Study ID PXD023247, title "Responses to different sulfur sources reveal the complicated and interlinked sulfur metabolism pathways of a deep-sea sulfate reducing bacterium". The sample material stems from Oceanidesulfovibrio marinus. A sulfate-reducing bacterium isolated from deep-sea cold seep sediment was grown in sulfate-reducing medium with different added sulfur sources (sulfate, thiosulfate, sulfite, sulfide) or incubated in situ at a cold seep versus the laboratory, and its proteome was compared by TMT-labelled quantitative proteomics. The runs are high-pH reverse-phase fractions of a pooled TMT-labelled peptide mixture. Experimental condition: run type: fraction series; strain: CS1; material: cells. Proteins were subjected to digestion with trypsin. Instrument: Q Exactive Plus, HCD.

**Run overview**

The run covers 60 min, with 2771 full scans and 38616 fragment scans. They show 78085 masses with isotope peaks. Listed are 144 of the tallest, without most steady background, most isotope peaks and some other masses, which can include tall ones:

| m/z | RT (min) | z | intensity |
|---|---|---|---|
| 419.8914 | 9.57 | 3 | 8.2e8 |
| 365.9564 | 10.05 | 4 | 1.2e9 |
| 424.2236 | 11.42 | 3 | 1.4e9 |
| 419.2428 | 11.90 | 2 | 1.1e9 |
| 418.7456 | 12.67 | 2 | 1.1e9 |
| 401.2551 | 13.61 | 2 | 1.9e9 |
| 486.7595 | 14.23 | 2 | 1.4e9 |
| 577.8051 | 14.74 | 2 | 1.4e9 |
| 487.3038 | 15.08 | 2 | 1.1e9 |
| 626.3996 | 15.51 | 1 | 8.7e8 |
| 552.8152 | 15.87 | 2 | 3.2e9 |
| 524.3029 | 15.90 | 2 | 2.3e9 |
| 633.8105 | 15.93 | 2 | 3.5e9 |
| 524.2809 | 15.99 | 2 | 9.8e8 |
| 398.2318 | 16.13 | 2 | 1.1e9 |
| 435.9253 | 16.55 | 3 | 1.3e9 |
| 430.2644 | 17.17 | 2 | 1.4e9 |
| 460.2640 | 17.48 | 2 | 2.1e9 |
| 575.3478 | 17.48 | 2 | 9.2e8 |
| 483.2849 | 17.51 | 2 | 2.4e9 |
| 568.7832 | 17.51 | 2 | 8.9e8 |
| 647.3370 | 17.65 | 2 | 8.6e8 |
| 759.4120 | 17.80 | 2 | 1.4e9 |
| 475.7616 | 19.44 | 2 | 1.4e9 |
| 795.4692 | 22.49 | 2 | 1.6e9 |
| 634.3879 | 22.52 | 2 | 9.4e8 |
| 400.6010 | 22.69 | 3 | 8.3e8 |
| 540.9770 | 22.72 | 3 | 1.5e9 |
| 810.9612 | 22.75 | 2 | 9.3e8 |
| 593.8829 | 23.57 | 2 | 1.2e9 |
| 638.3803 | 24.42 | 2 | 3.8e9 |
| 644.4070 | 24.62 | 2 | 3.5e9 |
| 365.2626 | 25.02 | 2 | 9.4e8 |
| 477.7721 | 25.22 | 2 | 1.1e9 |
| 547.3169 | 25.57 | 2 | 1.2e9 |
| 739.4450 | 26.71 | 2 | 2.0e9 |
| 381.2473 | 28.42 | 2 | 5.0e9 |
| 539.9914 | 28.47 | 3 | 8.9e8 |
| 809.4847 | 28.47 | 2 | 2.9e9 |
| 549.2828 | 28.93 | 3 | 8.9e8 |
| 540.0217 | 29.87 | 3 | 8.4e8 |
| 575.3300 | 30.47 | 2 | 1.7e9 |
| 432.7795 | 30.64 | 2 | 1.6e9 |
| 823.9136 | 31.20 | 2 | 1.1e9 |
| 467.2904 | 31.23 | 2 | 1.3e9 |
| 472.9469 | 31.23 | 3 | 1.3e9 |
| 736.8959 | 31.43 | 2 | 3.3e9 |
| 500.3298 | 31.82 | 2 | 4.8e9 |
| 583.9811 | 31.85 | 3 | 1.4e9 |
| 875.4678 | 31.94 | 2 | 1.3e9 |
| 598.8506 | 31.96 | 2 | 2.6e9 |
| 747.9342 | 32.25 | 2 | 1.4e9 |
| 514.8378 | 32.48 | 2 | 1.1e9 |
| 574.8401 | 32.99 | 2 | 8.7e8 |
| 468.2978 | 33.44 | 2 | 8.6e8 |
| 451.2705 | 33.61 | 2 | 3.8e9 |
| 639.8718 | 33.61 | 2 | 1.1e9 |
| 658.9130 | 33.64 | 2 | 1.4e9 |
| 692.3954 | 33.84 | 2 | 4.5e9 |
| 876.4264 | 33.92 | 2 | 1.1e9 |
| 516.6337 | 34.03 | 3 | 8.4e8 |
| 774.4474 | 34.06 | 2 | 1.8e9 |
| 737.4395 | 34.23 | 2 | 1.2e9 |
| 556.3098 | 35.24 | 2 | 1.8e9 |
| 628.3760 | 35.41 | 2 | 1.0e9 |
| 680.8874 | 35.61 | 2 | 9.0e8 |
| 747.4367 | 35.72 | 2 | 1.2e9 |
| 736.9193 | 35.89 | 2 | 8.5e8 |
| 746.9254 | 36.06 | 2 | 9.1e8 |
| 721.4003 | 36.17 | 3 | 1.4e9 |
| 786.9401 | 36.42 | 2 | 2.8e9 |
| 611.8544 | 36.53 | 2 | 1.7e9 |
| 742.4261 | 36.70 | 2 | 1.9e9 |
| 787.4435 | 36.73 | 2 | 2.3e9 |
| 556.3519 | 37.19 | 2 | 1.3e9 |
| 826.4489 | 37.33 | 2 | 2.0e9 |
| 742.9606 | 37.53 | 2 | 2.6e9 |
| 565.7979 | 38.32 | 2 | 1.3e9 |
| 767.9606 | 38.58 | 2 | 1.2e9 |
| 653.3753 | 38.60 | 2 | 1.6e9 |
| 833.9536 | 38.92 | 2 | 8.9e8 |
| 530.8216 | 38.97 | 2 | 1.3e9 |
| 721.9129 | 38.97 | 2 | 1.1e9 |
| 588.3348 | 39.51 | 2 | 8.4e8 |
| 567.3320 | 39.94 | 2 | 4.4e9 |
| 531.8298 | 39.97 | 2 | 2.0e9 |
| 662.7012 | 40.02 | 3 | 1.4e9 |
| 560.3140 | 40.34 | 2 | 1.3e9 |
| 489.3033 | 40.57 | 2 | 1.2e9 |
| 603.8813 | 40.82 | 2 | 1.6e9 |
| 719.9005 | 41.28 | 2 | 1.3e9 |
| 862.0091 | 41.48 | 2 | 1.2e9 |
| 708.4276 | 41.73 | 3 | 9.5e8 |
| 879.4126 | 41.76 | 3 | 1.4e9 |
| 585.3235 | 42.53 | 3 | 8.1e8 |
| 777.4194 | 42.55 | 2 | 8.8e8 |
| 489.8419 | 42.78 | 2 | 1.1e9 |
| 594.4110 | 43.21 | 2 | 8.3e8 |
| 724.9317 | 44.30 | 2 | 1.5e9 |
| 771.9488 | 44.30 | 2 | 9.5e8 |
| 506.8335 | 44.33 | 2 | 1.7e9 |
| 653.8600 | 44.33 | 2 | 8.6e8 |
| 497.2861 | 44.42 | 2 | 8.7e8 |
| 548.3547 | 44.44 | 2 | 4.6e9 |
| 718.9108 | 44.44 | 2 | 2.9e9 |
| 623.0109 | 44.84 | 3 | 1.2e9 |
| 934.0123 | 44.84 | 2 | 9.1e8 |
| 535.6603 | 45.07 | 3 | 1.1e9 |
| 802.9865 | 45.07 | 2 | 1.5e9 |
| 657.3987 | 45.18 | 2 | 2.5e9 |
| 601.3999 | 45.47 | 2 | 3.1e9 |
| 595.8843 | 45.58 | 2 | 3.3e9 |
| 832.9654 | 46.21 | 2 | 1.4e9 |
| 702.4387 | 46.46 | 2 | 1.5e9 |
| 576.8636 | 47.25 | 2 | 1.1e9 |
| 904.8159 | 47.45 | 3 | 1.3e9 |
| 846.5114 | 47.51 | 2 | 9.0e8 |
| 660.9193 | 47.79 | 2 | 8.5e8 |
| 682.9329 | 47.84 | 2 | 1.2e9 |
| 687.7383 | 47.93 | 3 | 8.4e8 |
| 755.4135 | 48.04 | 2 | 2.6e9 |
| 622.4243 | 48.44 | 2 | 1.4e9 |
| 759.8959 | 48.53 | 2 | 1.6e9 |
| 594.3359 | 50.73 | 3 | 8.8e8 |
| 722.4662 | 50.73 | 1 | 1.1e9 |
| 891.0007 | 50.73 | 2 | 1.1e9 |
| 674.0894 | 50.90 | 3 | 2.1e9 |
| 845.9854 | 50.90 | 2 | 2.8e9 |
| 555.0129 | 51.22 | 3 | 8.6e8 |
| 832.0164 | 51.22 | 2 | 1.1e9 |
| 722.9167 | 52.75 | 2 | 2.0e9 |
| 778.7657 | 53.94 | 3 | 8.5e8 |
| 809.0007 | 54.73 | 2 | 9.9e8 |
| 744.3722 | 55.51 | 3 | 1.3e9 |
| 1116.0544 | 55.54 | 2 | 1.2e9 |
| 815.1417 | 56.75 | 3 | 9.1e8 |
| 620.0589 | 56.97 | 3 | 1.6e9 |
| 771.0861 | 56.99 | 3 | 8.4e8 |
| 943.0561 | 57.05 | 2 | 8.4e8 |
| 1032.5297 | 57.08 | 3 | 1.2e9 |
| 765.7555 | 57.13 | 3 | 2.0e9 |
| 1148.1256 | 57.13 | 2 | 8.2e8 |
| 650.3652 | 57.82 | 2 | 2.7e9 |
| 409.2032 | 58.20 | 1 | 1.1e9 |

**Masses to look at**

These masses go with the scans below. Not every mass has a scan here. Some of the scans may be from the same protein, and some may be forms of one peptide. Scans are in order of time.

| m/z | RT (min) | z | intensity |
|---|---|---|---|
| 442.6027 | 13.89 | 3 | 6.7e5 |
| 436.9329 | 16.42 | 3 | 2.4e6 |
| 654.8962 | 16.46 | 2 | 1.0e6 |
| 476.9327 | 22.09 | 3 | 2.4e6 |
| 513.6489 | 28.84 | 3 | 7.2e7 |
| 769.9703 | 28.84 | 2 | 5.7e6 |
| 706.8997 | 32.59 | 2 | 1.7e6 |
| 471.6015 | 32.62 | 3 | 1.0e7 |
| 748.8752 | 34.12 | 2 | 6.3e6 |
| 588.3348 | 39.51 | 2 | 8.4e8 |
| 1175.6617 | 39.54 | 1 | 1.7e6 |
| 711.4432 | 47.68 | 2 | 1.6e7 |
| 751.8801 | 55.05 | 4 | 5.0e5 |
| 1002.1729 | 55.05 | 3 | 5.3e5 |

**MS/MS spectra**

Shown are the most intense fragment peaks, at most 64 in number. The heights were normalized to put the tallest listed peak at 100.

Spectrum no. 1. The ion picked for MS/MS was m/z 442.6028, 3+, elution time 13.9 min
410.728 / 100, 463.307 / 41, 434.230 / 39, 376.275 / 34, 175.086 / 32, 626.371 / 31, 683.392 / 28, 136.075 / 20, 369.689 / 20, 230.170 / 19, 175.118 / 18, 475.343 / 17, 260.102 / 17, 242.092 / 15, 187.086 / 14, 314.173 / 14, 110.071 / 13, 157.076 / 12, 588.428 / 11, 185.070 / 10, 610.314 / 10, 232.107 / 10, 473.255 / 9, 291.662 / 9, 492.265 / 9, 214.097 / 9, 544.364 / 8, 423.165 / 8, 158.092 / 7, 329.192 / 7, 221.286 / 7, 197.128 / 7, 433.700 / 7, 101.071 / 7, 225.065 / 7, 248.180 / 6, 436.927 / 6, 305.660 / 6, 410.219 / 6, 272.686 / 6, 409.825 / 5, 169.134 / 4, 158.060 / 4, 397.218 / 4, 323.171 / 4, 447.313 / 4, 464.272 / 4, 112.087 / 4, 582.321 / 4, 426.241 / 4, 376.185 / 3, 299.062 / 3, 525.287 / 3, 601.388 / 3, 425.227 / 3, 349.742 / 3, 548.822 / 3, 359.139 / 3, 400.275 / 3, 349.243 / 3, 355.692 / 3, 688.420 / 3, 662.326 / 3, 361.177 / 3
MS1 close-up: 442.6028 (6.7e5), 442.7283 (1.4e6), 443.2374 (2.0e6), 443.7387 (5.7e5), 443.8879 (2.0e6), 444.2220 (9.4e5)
Assignments:
376.28 → y1
475.34 → y2
588.43 → y3
473.26 → b2
610.31 → b3
305.66 → b3++
369.69 → b4++
361.18 → b4-NH3++
582.32 → a3
436.93 → p-NH3+++
101.07 → Imm-Q
110.07 → Imm-H
230.17 → tag ion
Peptide: (+229.16)-ENHQLVK(+229.16)
Confidence: 0.95
Other possibilities: none in contention
From: Large ribosomal subunit protein bL17 (rplQ, A0ABX6NBQ7)

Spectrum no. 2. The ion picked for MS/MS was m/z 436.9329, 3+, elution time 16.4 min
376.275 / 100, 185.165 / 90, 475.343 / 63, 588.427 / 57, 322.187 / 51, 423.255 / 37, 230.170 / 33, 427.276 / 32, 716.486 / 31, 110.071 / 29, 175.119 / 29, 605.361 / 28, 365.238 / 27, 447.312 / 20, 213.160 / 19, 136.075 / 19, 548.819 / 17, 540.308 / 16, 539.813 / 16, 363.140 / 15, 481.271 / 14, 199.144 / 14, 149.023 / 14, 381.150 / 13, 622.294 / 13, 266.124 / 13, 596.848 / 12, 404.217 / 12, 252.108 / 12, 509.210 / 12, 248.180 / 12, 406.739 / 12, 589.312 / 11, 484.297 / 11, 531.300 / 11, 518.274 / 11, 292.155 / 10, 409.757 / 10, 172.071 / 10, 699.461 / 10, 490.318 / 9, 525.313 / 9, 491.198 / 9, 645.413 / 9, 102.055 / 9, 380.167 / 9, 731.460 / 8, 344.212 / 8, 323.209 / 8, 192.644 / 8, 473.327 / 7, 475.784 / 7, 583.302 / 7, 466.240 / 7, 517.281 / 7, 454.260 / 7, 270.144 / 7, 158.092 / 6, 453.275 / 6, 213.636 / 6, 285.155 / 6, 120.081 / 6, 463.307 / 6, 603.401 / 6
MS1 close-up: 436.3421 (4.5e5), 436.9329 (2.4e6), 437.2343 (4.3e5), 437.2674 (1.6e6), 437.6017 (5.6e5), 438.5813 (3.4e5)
Against scan 1, the neutral mass is about 17.01 Da lighter. Recurring here: scan 1's y1, y2 and y3.
Assignments:
376.28 → y1
475.34 → y2
588.43 → y3
716.49 → y4
427.28 → y5++
484.30 → y6++
548.82 → y7++
605.36 → y8++
213.16 → b2
699.46 → y4-NH3
475.78 → y6-NH3++
539.81 → y7-H2O++
540.31 → y7-NH3++
596.85 → y8-NH3++
185.17 → a2
252.11 → int(NH)
266.12 → int(HQ)
363.14 → int(ENH-H2O)
380.17 → int(NHQ)
381.15 → int(ENH)
509.21 → int(ENHQ)
102.06 → Imm-E
110.07 → Imm-H
230.17 → tag ion
Peptide: VLENHQLVK(+229.16)
Confidence: 0.99
Other possibilities: none in contention
From: Large ribosomal subunit protein bL17 (rplQ, A0ABX6NBQ7)

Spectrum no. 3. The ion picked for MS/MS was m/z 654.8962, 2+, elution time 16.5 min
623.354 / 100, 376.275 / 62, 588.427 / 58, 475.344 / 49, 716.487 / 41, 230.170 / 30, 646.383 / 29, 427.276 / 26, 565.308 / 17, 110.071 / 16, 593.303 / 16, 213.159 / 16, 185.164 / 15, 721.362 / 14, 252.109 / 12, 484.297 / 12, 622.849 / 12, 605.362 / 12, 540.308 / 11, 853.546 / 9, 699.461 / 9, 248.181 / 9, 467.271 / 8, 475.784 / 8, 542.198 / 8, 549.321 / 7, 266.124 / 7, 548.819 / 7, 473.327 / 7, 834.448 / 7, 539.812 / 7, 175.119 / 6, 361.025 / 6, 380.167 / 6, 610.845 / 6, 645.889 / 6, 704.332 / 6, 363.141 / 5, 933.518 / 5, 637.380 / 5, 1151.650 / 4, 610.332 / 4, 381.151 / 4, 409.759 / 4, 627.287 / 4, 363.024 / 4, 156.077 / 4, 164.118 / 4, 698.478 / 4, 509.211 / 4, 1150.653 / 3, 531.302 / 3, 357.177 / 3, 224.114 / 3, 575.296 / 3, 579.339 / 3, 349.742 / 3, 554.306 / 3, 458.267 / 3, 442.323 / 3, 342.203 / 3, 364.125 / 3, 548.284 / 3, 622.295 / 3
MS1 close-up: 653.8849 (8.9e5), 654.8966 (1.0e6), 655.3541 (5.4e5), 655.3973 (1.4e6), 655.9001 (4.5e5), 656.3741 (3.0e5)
The same neutral mass as scan 2, in a different charge state and at about the same time. Recurring here: that scan's y1, y2, y3, y4, y5++, y6++, y7++ and y8++.
Assignments:
376.28 → y1
475.34 → y2
588.43 → y3
716.49 → y4
853.55 → y5
427.28 → y5++
484.30 → y6++
548.82 → y7++
605.36 → y8++
213.16 → b2
342.20 → b3
593.30 → b5
721.36 → b6
834.45 → b7
933.52 → b8
698.48 → y4-H2O
699.46 → y4-NH3
475.78 → y6-NH3++
539.81 → y7-H2O++
540.31 → y7-NH3++
575.30 → b5-H2O
704.33 → b6-NH3
185.16 → a2
565.31 → a5
645.89 → p-H2O++
646.38 → p-NH3++
224.11 → int(NH-CO)
252.11 → int(NH)
266.12 → int(HQ)
357.18 → int(LEN)
363.14 → int(ENH-H2O)
380.17 → int(NHQ)
381.15 → int(ENH)
509.21 → int(ENHQ)
110.07 → Imm-H
230.17 → tag ion
549.32 → y7++ iso1
Peptide: VLENHQLVK(+229.16)
Confidence: 0.99
Other possibilities: none in contention
From: Large ribosomal subunit protein bL17 (rplQ, A0ABX6NBQ7)

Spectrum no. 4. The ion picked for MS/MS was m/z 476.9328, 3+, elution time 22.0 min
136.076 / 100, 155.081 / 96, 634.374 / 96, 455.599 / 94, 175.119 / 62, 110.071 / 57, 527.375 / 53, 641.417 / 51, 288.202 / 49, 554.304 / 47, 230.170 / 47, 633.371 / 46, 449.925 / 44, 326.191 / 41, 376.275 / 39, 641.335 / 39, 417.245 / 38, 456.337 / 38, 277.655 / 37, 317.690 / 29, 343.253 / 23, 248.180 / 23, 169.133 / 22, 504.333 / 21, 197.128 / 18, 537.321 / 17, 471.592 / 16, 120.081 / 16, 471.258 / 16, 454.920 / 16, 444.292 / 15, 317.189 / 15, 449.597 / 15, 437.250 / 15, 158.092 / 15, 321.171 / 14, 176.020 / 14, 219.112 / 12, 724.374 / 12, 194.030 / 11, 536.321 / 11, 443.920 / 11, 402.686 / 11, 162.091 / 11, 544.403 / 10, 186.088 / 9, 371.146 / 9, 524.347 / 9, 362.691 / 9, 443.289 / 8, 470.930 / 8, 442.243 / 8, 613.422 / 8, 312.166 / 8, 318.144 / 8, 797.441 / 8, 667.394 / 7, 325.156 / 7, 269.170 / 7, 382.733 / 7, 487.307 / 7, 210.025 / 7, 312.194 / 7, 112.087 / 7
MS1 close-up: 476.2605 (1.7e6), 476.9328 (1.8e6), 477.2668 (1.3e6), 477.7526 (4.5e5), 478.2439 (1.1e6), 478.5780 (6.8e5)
Assignments:
175.12 → y1
288.20 → y2
417.25 → y3
554.30 → y4
277.66 → y4++
641.34 → y5
321.17 → y5++
325.16 → y8+++
343.25 → b1
456.34 → b2
527.38 → b3
641.42 → b4
158.09 → y1-NH3
312.17 → y5-H2O++
724.37 → y6-CH4SO
613.42 → a4
455.60 → p-CH4SO+++
470.93 → p-H2O+++
471.26 → p-NH3+++
110.07 → Imm-H
112.09 → Imm-R-NH3
230.17 → tag ion
471.59 → p-NH3+++ iso1
Peptide: (+229.16)-LLANM(+15.99)SHELR
Confidence: 0.99
Other possibilities: none in contention
From: histidine kinase (DQK91_14385, A0A6P1ZDN6)

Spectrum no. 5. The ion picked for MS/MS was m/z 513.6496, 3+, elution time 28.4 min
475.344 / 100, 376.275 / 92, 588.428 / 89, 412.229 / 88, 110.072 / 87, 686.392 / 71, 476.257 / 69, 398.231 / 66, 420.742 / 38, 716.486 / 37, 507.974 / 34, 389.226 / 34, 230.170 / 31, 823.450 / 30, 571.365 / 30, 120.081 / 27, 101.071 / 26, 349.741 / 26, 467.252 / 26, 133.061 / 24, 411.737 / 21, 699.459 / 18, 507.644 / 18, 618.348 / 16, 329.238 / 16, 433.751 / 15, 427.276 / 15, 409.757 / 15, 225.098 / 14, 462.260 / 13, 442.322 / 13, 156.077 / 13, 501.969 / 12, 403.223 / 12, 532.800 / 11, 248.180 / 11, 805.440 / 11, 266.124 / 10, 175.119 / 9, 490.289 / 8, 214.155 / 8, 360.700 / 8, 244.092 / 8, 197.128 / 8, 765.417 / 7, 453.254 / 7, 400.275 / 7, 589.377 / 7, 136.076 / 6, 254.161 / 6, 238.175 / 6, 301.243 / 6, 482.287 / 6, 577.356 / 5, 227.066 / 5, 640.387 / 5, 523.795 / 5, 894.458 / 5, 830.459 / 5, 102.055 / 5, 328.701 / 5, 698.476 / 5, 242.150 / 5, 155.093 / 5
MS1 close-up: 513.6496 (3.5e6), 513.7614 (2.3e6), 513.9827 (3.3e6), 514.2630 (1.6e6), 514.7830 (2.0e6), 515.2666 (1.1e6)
Compared with scan 3, the neutral mass is about 230.15 Da heavier. Shared peaks include that scan's y1, y2, y3, y4 and y5++. Moved by the same mass: that scan's b5 to 823.45.
Assignments:
376.28 → y1
475.34 → y2
238.18 → y2++
588.43 → y3
716.49 → y4
427.28 → y5++
329.24 → b1
442.32 → b2
571.37 → b3
686.39 → b4
823.45 → b5
412.23 → b5++
476.26 → b6++
532.80 → b7++
698.48 → y4-H2O
699.46 → y4-NH3
805.44 → b5-H2O
403.22 → b5-H2O++
467.25 → b6-H2O++
523.80 → b7-H2O++
301.24 → a1
507.64 → p-H2O+++
507.97 → p-NH3+++
214.16 → int(QL-CO)
242.15 → int(QL)
266.12 → int(HQ)
101.07 → Imm-Q
102.06 → Imm-E
110.07 → Imm-H
230.17 → tag ion
Peptide: (+229.16)-VLEN(+0.98)HQLVK(+229.16)
Confidence: 0.99
Other possibilities: none in contention
From: Large ribosomal subunit protein bL17 (rplQ, A0ABX6NBQ7)

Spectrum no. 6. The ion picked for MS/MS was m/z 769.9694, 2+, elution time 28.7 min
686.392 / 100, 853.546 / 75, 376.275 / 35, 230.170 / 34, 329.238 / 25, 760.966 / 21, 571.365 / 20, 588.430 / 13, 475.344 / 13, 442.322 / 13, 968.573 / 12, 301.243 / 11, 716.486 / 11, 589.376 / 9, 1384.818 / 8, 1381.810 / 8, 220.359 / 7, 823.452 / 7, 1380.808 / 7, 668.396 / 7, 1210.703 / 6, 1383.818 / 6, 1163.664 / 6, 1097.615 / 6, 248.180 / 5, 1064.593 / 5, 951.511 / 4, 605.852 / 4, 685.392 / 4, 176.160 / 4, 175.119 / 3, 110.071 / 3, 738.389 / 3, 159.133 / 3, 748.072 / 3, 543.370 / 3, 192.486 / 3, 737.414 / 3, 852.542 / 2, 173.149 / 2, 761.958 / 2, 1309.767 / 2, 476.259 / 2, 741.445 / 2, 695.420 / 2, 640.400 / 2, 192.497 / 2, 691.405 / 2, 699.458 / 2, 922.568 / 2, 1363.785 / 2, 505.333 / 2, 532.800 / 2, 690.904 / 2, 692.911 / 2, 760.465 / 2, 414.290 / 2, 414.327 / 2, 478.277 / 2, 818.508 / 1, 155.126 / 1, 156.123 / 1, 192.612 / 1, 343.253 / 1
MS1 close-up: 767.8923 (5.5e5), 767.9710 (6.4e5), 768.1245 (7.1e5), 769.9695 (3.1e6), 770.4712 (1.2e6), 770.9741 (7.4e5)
The same neutral mass as scan 5, in a different charge state and at about the same time. Shared peaks include scan 5's b4, b5, b6++, b7++, y1, y2, y3 and y4.
Assignments:
376.28 → y1
475.34 → y2
588.43 → y3
716.49 → y4
853.55 → y5
968.57 → y6
1097.62 → y7
1210.70 → y8
605.85 → y8++
329.24 → b1
442.32 → b2
571.37 → b3
686.39 → b4
823.45 → b5
951.51 → b6
476.26 → b6++
1064.59 → b7
532.80 → b7++
1163.66 → b8
699.46 → y4-NH3
301.24 → a1
414.33 → a2
543.37 → a3
760.97 → p-H2O++
478.28 → int(HQLV)
110.07 → Imm-H
230.17 → tag ion
Peptide: (+229.16)-VLEN(+0.98)HQLVK(+229.16)
Confidence: 0.99
Other possibilities: none in contention
From: Large ribosomal subunit protein bL17 (rplQ, A0ABX6NBQ7)

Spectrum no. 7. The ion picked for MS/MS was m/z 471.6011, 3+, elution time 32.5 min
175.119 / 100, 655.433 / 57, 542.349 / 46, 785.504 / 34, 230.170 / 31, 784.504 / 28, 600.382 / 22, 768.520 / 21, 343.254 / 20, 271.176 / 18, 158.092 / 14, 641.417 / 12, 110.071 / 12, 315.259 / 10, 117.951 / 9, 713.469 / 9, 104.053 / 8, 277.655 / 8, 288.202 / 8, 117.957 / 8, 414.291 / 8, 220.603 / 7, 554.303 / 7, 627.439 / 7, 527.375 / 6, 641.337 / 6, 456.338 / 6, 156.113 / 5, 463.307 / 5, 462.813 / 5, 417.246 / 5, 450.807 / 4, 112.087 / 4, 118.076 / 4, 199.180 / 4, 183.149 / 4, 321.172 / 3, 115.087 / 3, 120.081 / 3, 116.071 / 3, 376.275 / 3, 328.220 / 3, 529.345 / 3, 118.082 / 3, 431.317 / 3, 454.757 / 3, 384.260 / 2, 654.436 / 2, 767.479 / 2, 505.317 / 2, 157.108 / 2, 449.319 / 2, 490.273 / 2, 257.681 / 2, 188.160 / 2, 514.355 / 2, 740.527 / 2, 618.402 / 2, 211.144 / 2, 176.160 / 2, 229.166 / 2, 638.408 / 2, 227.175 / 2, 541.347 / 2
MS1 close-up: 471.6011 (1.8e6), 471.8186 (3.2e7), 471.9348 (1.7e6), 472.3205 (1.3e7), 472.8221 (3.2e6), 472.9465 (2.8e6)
Compared with scan 4, the neutral mass is about 16.00 Da lighter. The peaks in common include scan 4's b4, y1, y2, y3, y4, y4++, y5 and y5++.
Assignments:
175.12 → y1
288.20 → y2
417.25 → y3
554.30 → y4
277.66 → y4++
641.34 → y5
321.17 → y5++
343.25 → b1
456.34 → b2
527.38 → b3
641.42 → b4
157.11 → y1-H2O
158.09 → y1-NH3
271.18 → y2-NH3
315.26 → a1
104.05 → Imm-M
110.07 → Imm-H
112.09 → Imm-R-NH3
230.17 → tag ion
Peptide: (+229.16)-LLANMSHELR
Confidence: 0.99
Other possibilities: none in contention
From: histidine kinase (DQK91_14385, A0A6P1ZDN6)

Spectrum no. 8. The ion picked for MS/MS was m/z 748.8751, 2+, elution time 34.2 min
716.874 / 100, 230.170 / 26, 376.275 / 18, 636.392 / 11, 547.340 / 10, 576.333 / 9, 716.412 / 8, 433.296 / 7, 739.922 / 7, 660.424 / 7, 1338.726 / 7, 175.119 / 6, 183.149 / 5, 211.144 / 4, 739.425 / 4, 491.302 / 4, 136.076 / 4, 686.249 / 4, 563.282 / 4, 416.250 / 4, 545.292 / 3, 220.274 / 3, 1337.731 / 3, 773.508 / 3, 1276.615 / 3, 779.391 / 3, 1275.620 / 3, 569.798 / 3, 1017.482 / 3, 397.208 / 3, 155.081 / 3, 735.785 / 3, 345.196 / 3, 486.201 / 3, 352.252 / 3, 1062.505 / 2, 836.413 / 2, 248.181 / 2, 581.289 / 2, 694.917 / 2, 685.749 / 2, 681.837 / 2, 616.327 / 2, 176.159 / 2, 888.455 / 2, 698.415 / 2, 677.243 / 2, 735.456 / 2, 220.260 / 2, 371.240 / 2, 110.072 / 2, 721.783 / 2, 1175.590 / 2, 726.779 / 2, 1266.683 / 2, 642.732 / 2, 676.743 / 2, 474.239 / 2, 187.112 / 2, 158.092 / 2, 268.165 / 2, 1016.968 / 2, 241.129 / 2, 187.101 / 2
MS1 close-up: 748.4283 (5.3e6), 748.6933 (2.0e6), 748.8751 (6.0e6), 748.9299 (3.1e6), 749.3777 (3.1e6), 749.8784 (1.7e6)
Assignments:
175.12 → y1
416.25 → b1
545.29 → b2
616.33 → b3
779.39 → b4
836.41 → b5
1062.51 → b7
1175.59 → b8
158.09 → y1-NH3
371.24 → y3-CH4SO
888.46 → y8-CH4SO
716.87 → p-CH4SO++
136.08 → Imm-Y
230.17 → tag ion
Peptide: (+229.16)-WEAYGPELM(+15.99)R
Confidence: 0.90
Other possibilities: none in contention
From: Proline--tRNA ligase (proS, A0A6P1ZGF5)

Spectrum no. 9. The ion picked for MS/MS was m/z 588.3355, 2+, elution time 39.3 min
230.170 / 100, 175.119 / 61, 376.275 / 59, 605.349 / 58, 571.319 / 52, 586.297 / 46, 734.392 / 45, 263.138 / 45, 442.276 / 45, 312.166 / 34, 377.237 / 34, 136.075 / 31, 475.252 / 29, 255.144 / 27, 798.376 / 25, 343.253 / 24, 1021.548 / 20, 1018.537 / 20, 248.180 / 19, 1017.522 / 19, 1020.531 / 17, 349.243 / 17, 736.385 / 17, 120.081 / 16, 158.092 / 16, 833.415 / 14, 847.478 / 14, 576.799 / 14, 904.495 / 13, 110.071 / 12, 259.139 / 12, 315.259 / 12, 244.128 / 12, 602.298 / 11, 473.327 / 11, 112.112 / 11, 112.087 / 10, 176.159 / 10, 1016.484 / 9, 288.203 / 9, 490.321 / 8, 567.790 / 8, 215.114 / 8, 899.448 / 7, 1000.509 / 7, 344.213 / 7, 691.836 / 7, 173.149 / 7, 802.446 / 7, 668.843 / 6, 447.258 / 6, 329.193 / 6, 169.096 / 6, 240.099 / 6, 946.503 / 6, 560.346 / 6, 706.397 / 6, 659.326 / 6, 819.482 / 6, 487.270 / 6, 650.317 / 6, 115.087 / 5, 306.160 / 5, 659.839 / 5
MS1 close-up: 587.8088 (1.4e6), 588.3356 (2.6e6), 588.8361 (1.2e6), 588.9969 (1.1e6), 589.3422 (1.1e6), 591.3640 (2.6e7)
Assignments:
175.12 → y1
329.19 → y3
442.28 → y4
571.32 → y5
833.42 → y7
343.25 → b1
490.32 → b2
605.35 → b3
734.39 → b4
847.48 → b5
904.50 → b6
158.09 → y1-NH3
255.14 → y2-NH3
312.17 → y3-NH3
315.26 → a1
706.40 → a4
819.48 → a5
112.09 → Imm-R-NH3
120.08 → Imm-F
230.17 → tag ion
Peptide: (+229.16)-LFDEIGPR
Confidence: 0.99
Other possibilities: none in contention
From: Large ribosomal subunit protein bL17 (rplQ, A0ABX6NBQ7)

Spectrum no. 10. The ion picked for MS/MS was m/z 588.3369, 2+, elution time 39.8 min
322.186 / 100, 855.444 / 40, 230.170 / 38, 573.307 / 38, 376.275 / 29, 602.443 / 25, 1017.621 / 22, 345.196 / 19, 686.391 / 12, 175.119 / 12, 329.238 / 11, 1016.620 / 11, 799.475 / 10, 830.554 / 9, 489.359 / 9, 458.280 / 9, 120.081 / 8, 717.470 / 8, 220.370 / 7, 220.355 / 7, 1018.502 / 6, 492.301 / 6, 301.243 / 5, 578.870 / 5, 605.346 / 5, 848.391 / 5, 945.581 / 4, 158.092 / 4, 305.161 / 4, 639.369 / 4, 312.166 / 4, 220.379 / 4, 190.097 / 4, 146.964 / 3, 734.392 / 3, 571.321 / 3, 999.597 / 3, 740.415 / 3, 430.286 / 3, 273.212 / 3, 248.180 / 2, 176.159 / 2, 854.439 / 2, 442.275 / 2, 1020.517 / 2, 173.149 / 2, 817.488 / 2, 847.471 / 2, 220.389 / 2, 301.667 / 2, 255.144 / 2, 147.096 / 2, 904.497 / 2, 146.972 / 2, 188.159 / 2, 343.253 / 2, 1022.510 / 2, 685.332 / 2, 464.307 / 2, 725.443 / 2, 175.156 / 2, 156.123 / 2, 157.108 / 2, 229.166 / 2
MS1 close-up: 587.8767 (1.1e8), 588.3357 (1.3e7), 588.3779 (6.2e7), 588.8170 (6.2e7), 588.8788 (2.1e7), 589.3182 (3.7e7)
Same precursor as scan 9. Shared peaks include scan 9's b1, b3, b4, b5, b6, y1, y4 and y5.
Assignments:
175.12 → y1
442.28 → y4
571.32 → y5
343.25 → b1
605.35 → b3
734.39 → b4
847.47 → b5
904.50 → b6
157.11 → y1-H2O
158.09 → y1-NH3
255.14 → y2-NH3
312.17 → y3-NH3
120.08 → Imm-F
230.17 → tag ion
Peptide: (+229.16)-LFDEIGPR
Confidence: 0.90
Other possibilities: none in contention
From: Large ribosomal subunit protein bL17 (rplQ, A0ABX6NBQ7)
Probable second peptide in the scan: (+229.16)-VYFTDFR, 2+, precursor 588.82. Ions: y2 322.19, b2 492.30, b3 639.37, y5 685.33, b4 740.42, y6 848.39, b5 855.44

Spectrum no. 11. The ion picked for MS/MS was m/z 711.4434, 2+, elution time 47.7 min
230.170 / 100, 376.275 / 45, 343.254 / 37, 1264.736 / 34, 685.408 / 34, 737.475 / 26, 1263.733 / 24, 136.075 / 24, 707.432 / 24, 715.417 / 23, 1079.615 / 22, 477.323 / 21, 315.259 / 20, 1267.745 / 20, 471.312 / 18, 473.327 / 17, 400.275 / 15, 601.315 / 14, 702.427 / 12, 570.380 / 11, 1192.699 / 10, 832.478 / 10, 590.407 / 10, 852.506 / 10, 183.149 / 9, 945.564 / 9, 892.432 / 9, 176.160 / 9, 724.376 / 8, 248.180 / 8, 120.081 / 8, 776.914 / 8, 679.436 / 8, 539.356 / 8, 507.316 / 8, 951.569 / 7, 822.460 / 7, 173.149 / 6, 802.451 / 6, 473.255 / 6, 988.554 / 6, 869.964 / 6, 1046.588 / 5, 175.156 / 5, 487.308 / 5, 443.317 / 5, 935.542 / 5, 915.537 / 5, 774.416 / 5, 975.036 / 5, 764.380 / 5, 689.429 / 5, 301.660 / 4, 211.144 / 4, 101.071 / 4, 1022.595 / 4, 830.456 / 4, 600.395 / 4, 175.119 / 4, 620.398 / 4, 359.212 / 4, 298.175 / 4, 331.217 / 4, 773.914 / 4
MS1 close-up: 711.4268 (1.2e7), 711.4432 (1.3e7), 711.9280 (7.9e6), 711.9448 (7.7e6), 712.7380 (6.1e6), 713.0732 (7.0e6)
Assignments:
376.28 → y1
477.32 → y2
590.41 → y3
737.48 → y4
852.51 → y5
951.57 → y6
343.25 → b1
400.28 → b2
471.31 → b3
570.38 → b4
685.41 → b5
832.48 → b6
945.56 → b7
315.26 → a1
443.32 → a3
120.08 → Imm-F
230.17 → tag ion
Peptide: (+229.16)-LGAVDFITK(+229.16)
Confidence: 0.99
Other possibilities: none in contention
From: histidine kinase (DQK91_14385, A0A6P1ZDN6)

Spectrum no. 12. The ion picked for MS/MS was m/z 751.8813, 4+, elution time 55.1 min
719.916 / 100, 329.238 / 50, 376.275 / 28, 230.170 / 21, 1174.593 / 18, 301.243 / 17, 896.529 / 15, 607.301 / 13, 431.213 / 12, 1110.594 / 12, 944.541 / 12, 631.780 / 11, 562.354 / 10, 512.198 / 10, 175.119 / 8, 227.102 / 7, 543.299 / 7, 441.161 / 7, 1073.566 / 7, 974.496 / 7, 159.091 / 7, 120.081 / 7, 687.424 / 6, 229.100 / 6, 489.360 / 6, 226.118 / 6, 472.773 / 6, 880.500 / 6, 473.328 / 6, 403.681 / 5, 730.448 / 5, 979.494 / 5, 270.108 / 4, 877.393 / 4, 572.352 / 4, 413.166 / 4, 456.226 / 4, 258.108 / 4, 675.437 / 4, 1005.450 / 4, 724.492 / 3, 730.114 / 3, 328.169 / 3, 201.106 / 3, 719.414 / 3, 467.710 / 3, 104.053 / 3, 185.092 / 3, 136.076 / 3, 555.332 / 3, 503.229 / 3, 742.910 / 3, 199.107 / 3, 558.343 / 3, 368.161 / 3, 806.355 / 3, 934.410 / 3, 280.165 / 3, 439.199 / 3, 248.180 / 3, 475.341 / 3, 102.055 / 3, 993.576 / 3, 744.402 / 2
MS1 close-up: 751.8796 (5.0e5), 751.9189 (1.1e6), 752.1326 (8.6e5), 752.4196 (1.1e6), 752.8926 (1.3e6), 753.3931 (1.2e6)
Assignments:
376.28 → y1
562.35 → y2
675.44 → y3
944.54 → y6
472.77 → y6++
806.36 → b5
877.39 → b6
934.41 → b7
1005.45 → b8
456.23 → b2-H2O
102.06 → Imm-E
104.05 → Imm-M
159.09 → Imm-W
230.17 → tag ion
Peptide: (+229.16)-DEM(+15.99)NAAGAQEIVMPMVQPGDLWK(+229.16)
Confidence: 0.90
Other possibilities: none in contention
From: Proline--tRNA ligase (proS, A0A6P1ZGF5)
Probable second peptide in the scan: (+229.16)-VPEILDWM(+15.99)VR, 2+, precursor 751.92. Ions: y1 175.12, b3 555.33, y4 607.30, b6 896.53, y9 1174.59

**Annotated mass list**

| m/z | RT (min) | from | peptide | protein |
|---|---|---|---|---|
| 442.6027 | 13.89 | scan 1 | (+229.16)-ENHQLVK(+229.16) | rplQ |
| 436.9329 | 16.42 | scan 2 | VLENHQLVK(+229.16) | rplQ |
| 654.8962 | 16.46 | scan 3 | VLENHQLVK(+229.16) | rplQ |
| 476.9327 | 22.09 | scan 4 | (+229.16)-LLANM(+15.99)SHELR | histidine kinase (A0A6P1ZDN6) |
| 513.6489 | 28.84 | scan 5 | (+229.16)-VLEN(+0.98)HQLVK(+229.16) | rplQ |
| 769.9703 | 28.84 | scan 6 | (+229.16)-VLEN(+0.98)HQLVK(+229.16) | rplQ |
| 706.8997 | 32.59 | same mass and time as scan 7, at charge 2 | (+229.16)-LLANMSHELR | histidine kinase (A0A6P1ZDN6) |
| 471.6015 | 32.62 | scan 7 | (+229.16)-LLANMSHELR | histidine kinase (A0A6P1ZDN6) |
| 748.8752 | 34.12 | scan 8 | (+229.16)-WEAYGPELM(+15.99)R | proS |
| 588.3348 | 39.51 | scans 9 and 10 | (+229.16)-LFDEIGPR | rplQ |
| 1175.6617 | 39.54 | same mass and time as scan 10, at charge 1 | (+229.16)-LFDEIGPR | rplQ |
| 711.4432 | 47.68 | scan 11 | (+229.16)-LGAVDFITK(+229.16) | histidine kinase (A0A6P1ZDN6) |
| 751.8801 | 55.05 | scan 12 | (+229.16)-DEM(+15.99)NAAGAQEIVMPMVQPGDLWK(+229.16) | proS |
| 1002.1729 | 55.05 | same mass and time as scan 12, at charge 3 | (+229.16)-DEM(+15.99)NAAGAQEIVMPMVQPGDLWK(+229.16) | proS |

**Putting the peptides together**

- Scans 1, 2, 3, 5, 6, 9 and 10: 3 peptides of Large ribosomal subunit protein bL17 (rplQ, A0ABX6NBQ7). These scans cover residues 69-77 and 79-86 of its 196 residues.
- Scans 4, 7 and 11: 2 peptides of histidine kinase (DQK91_14385, A0A6P1ZDN6). These scans cover residues 100-108 and 160-169 of its 403 residues.
- Scans 8 and 12: 2 peptides of Proline--tRNA ligase (proS, A0A6P1ZGF5). These scans cover residues 59-81 and 86-95 of its 576 residues.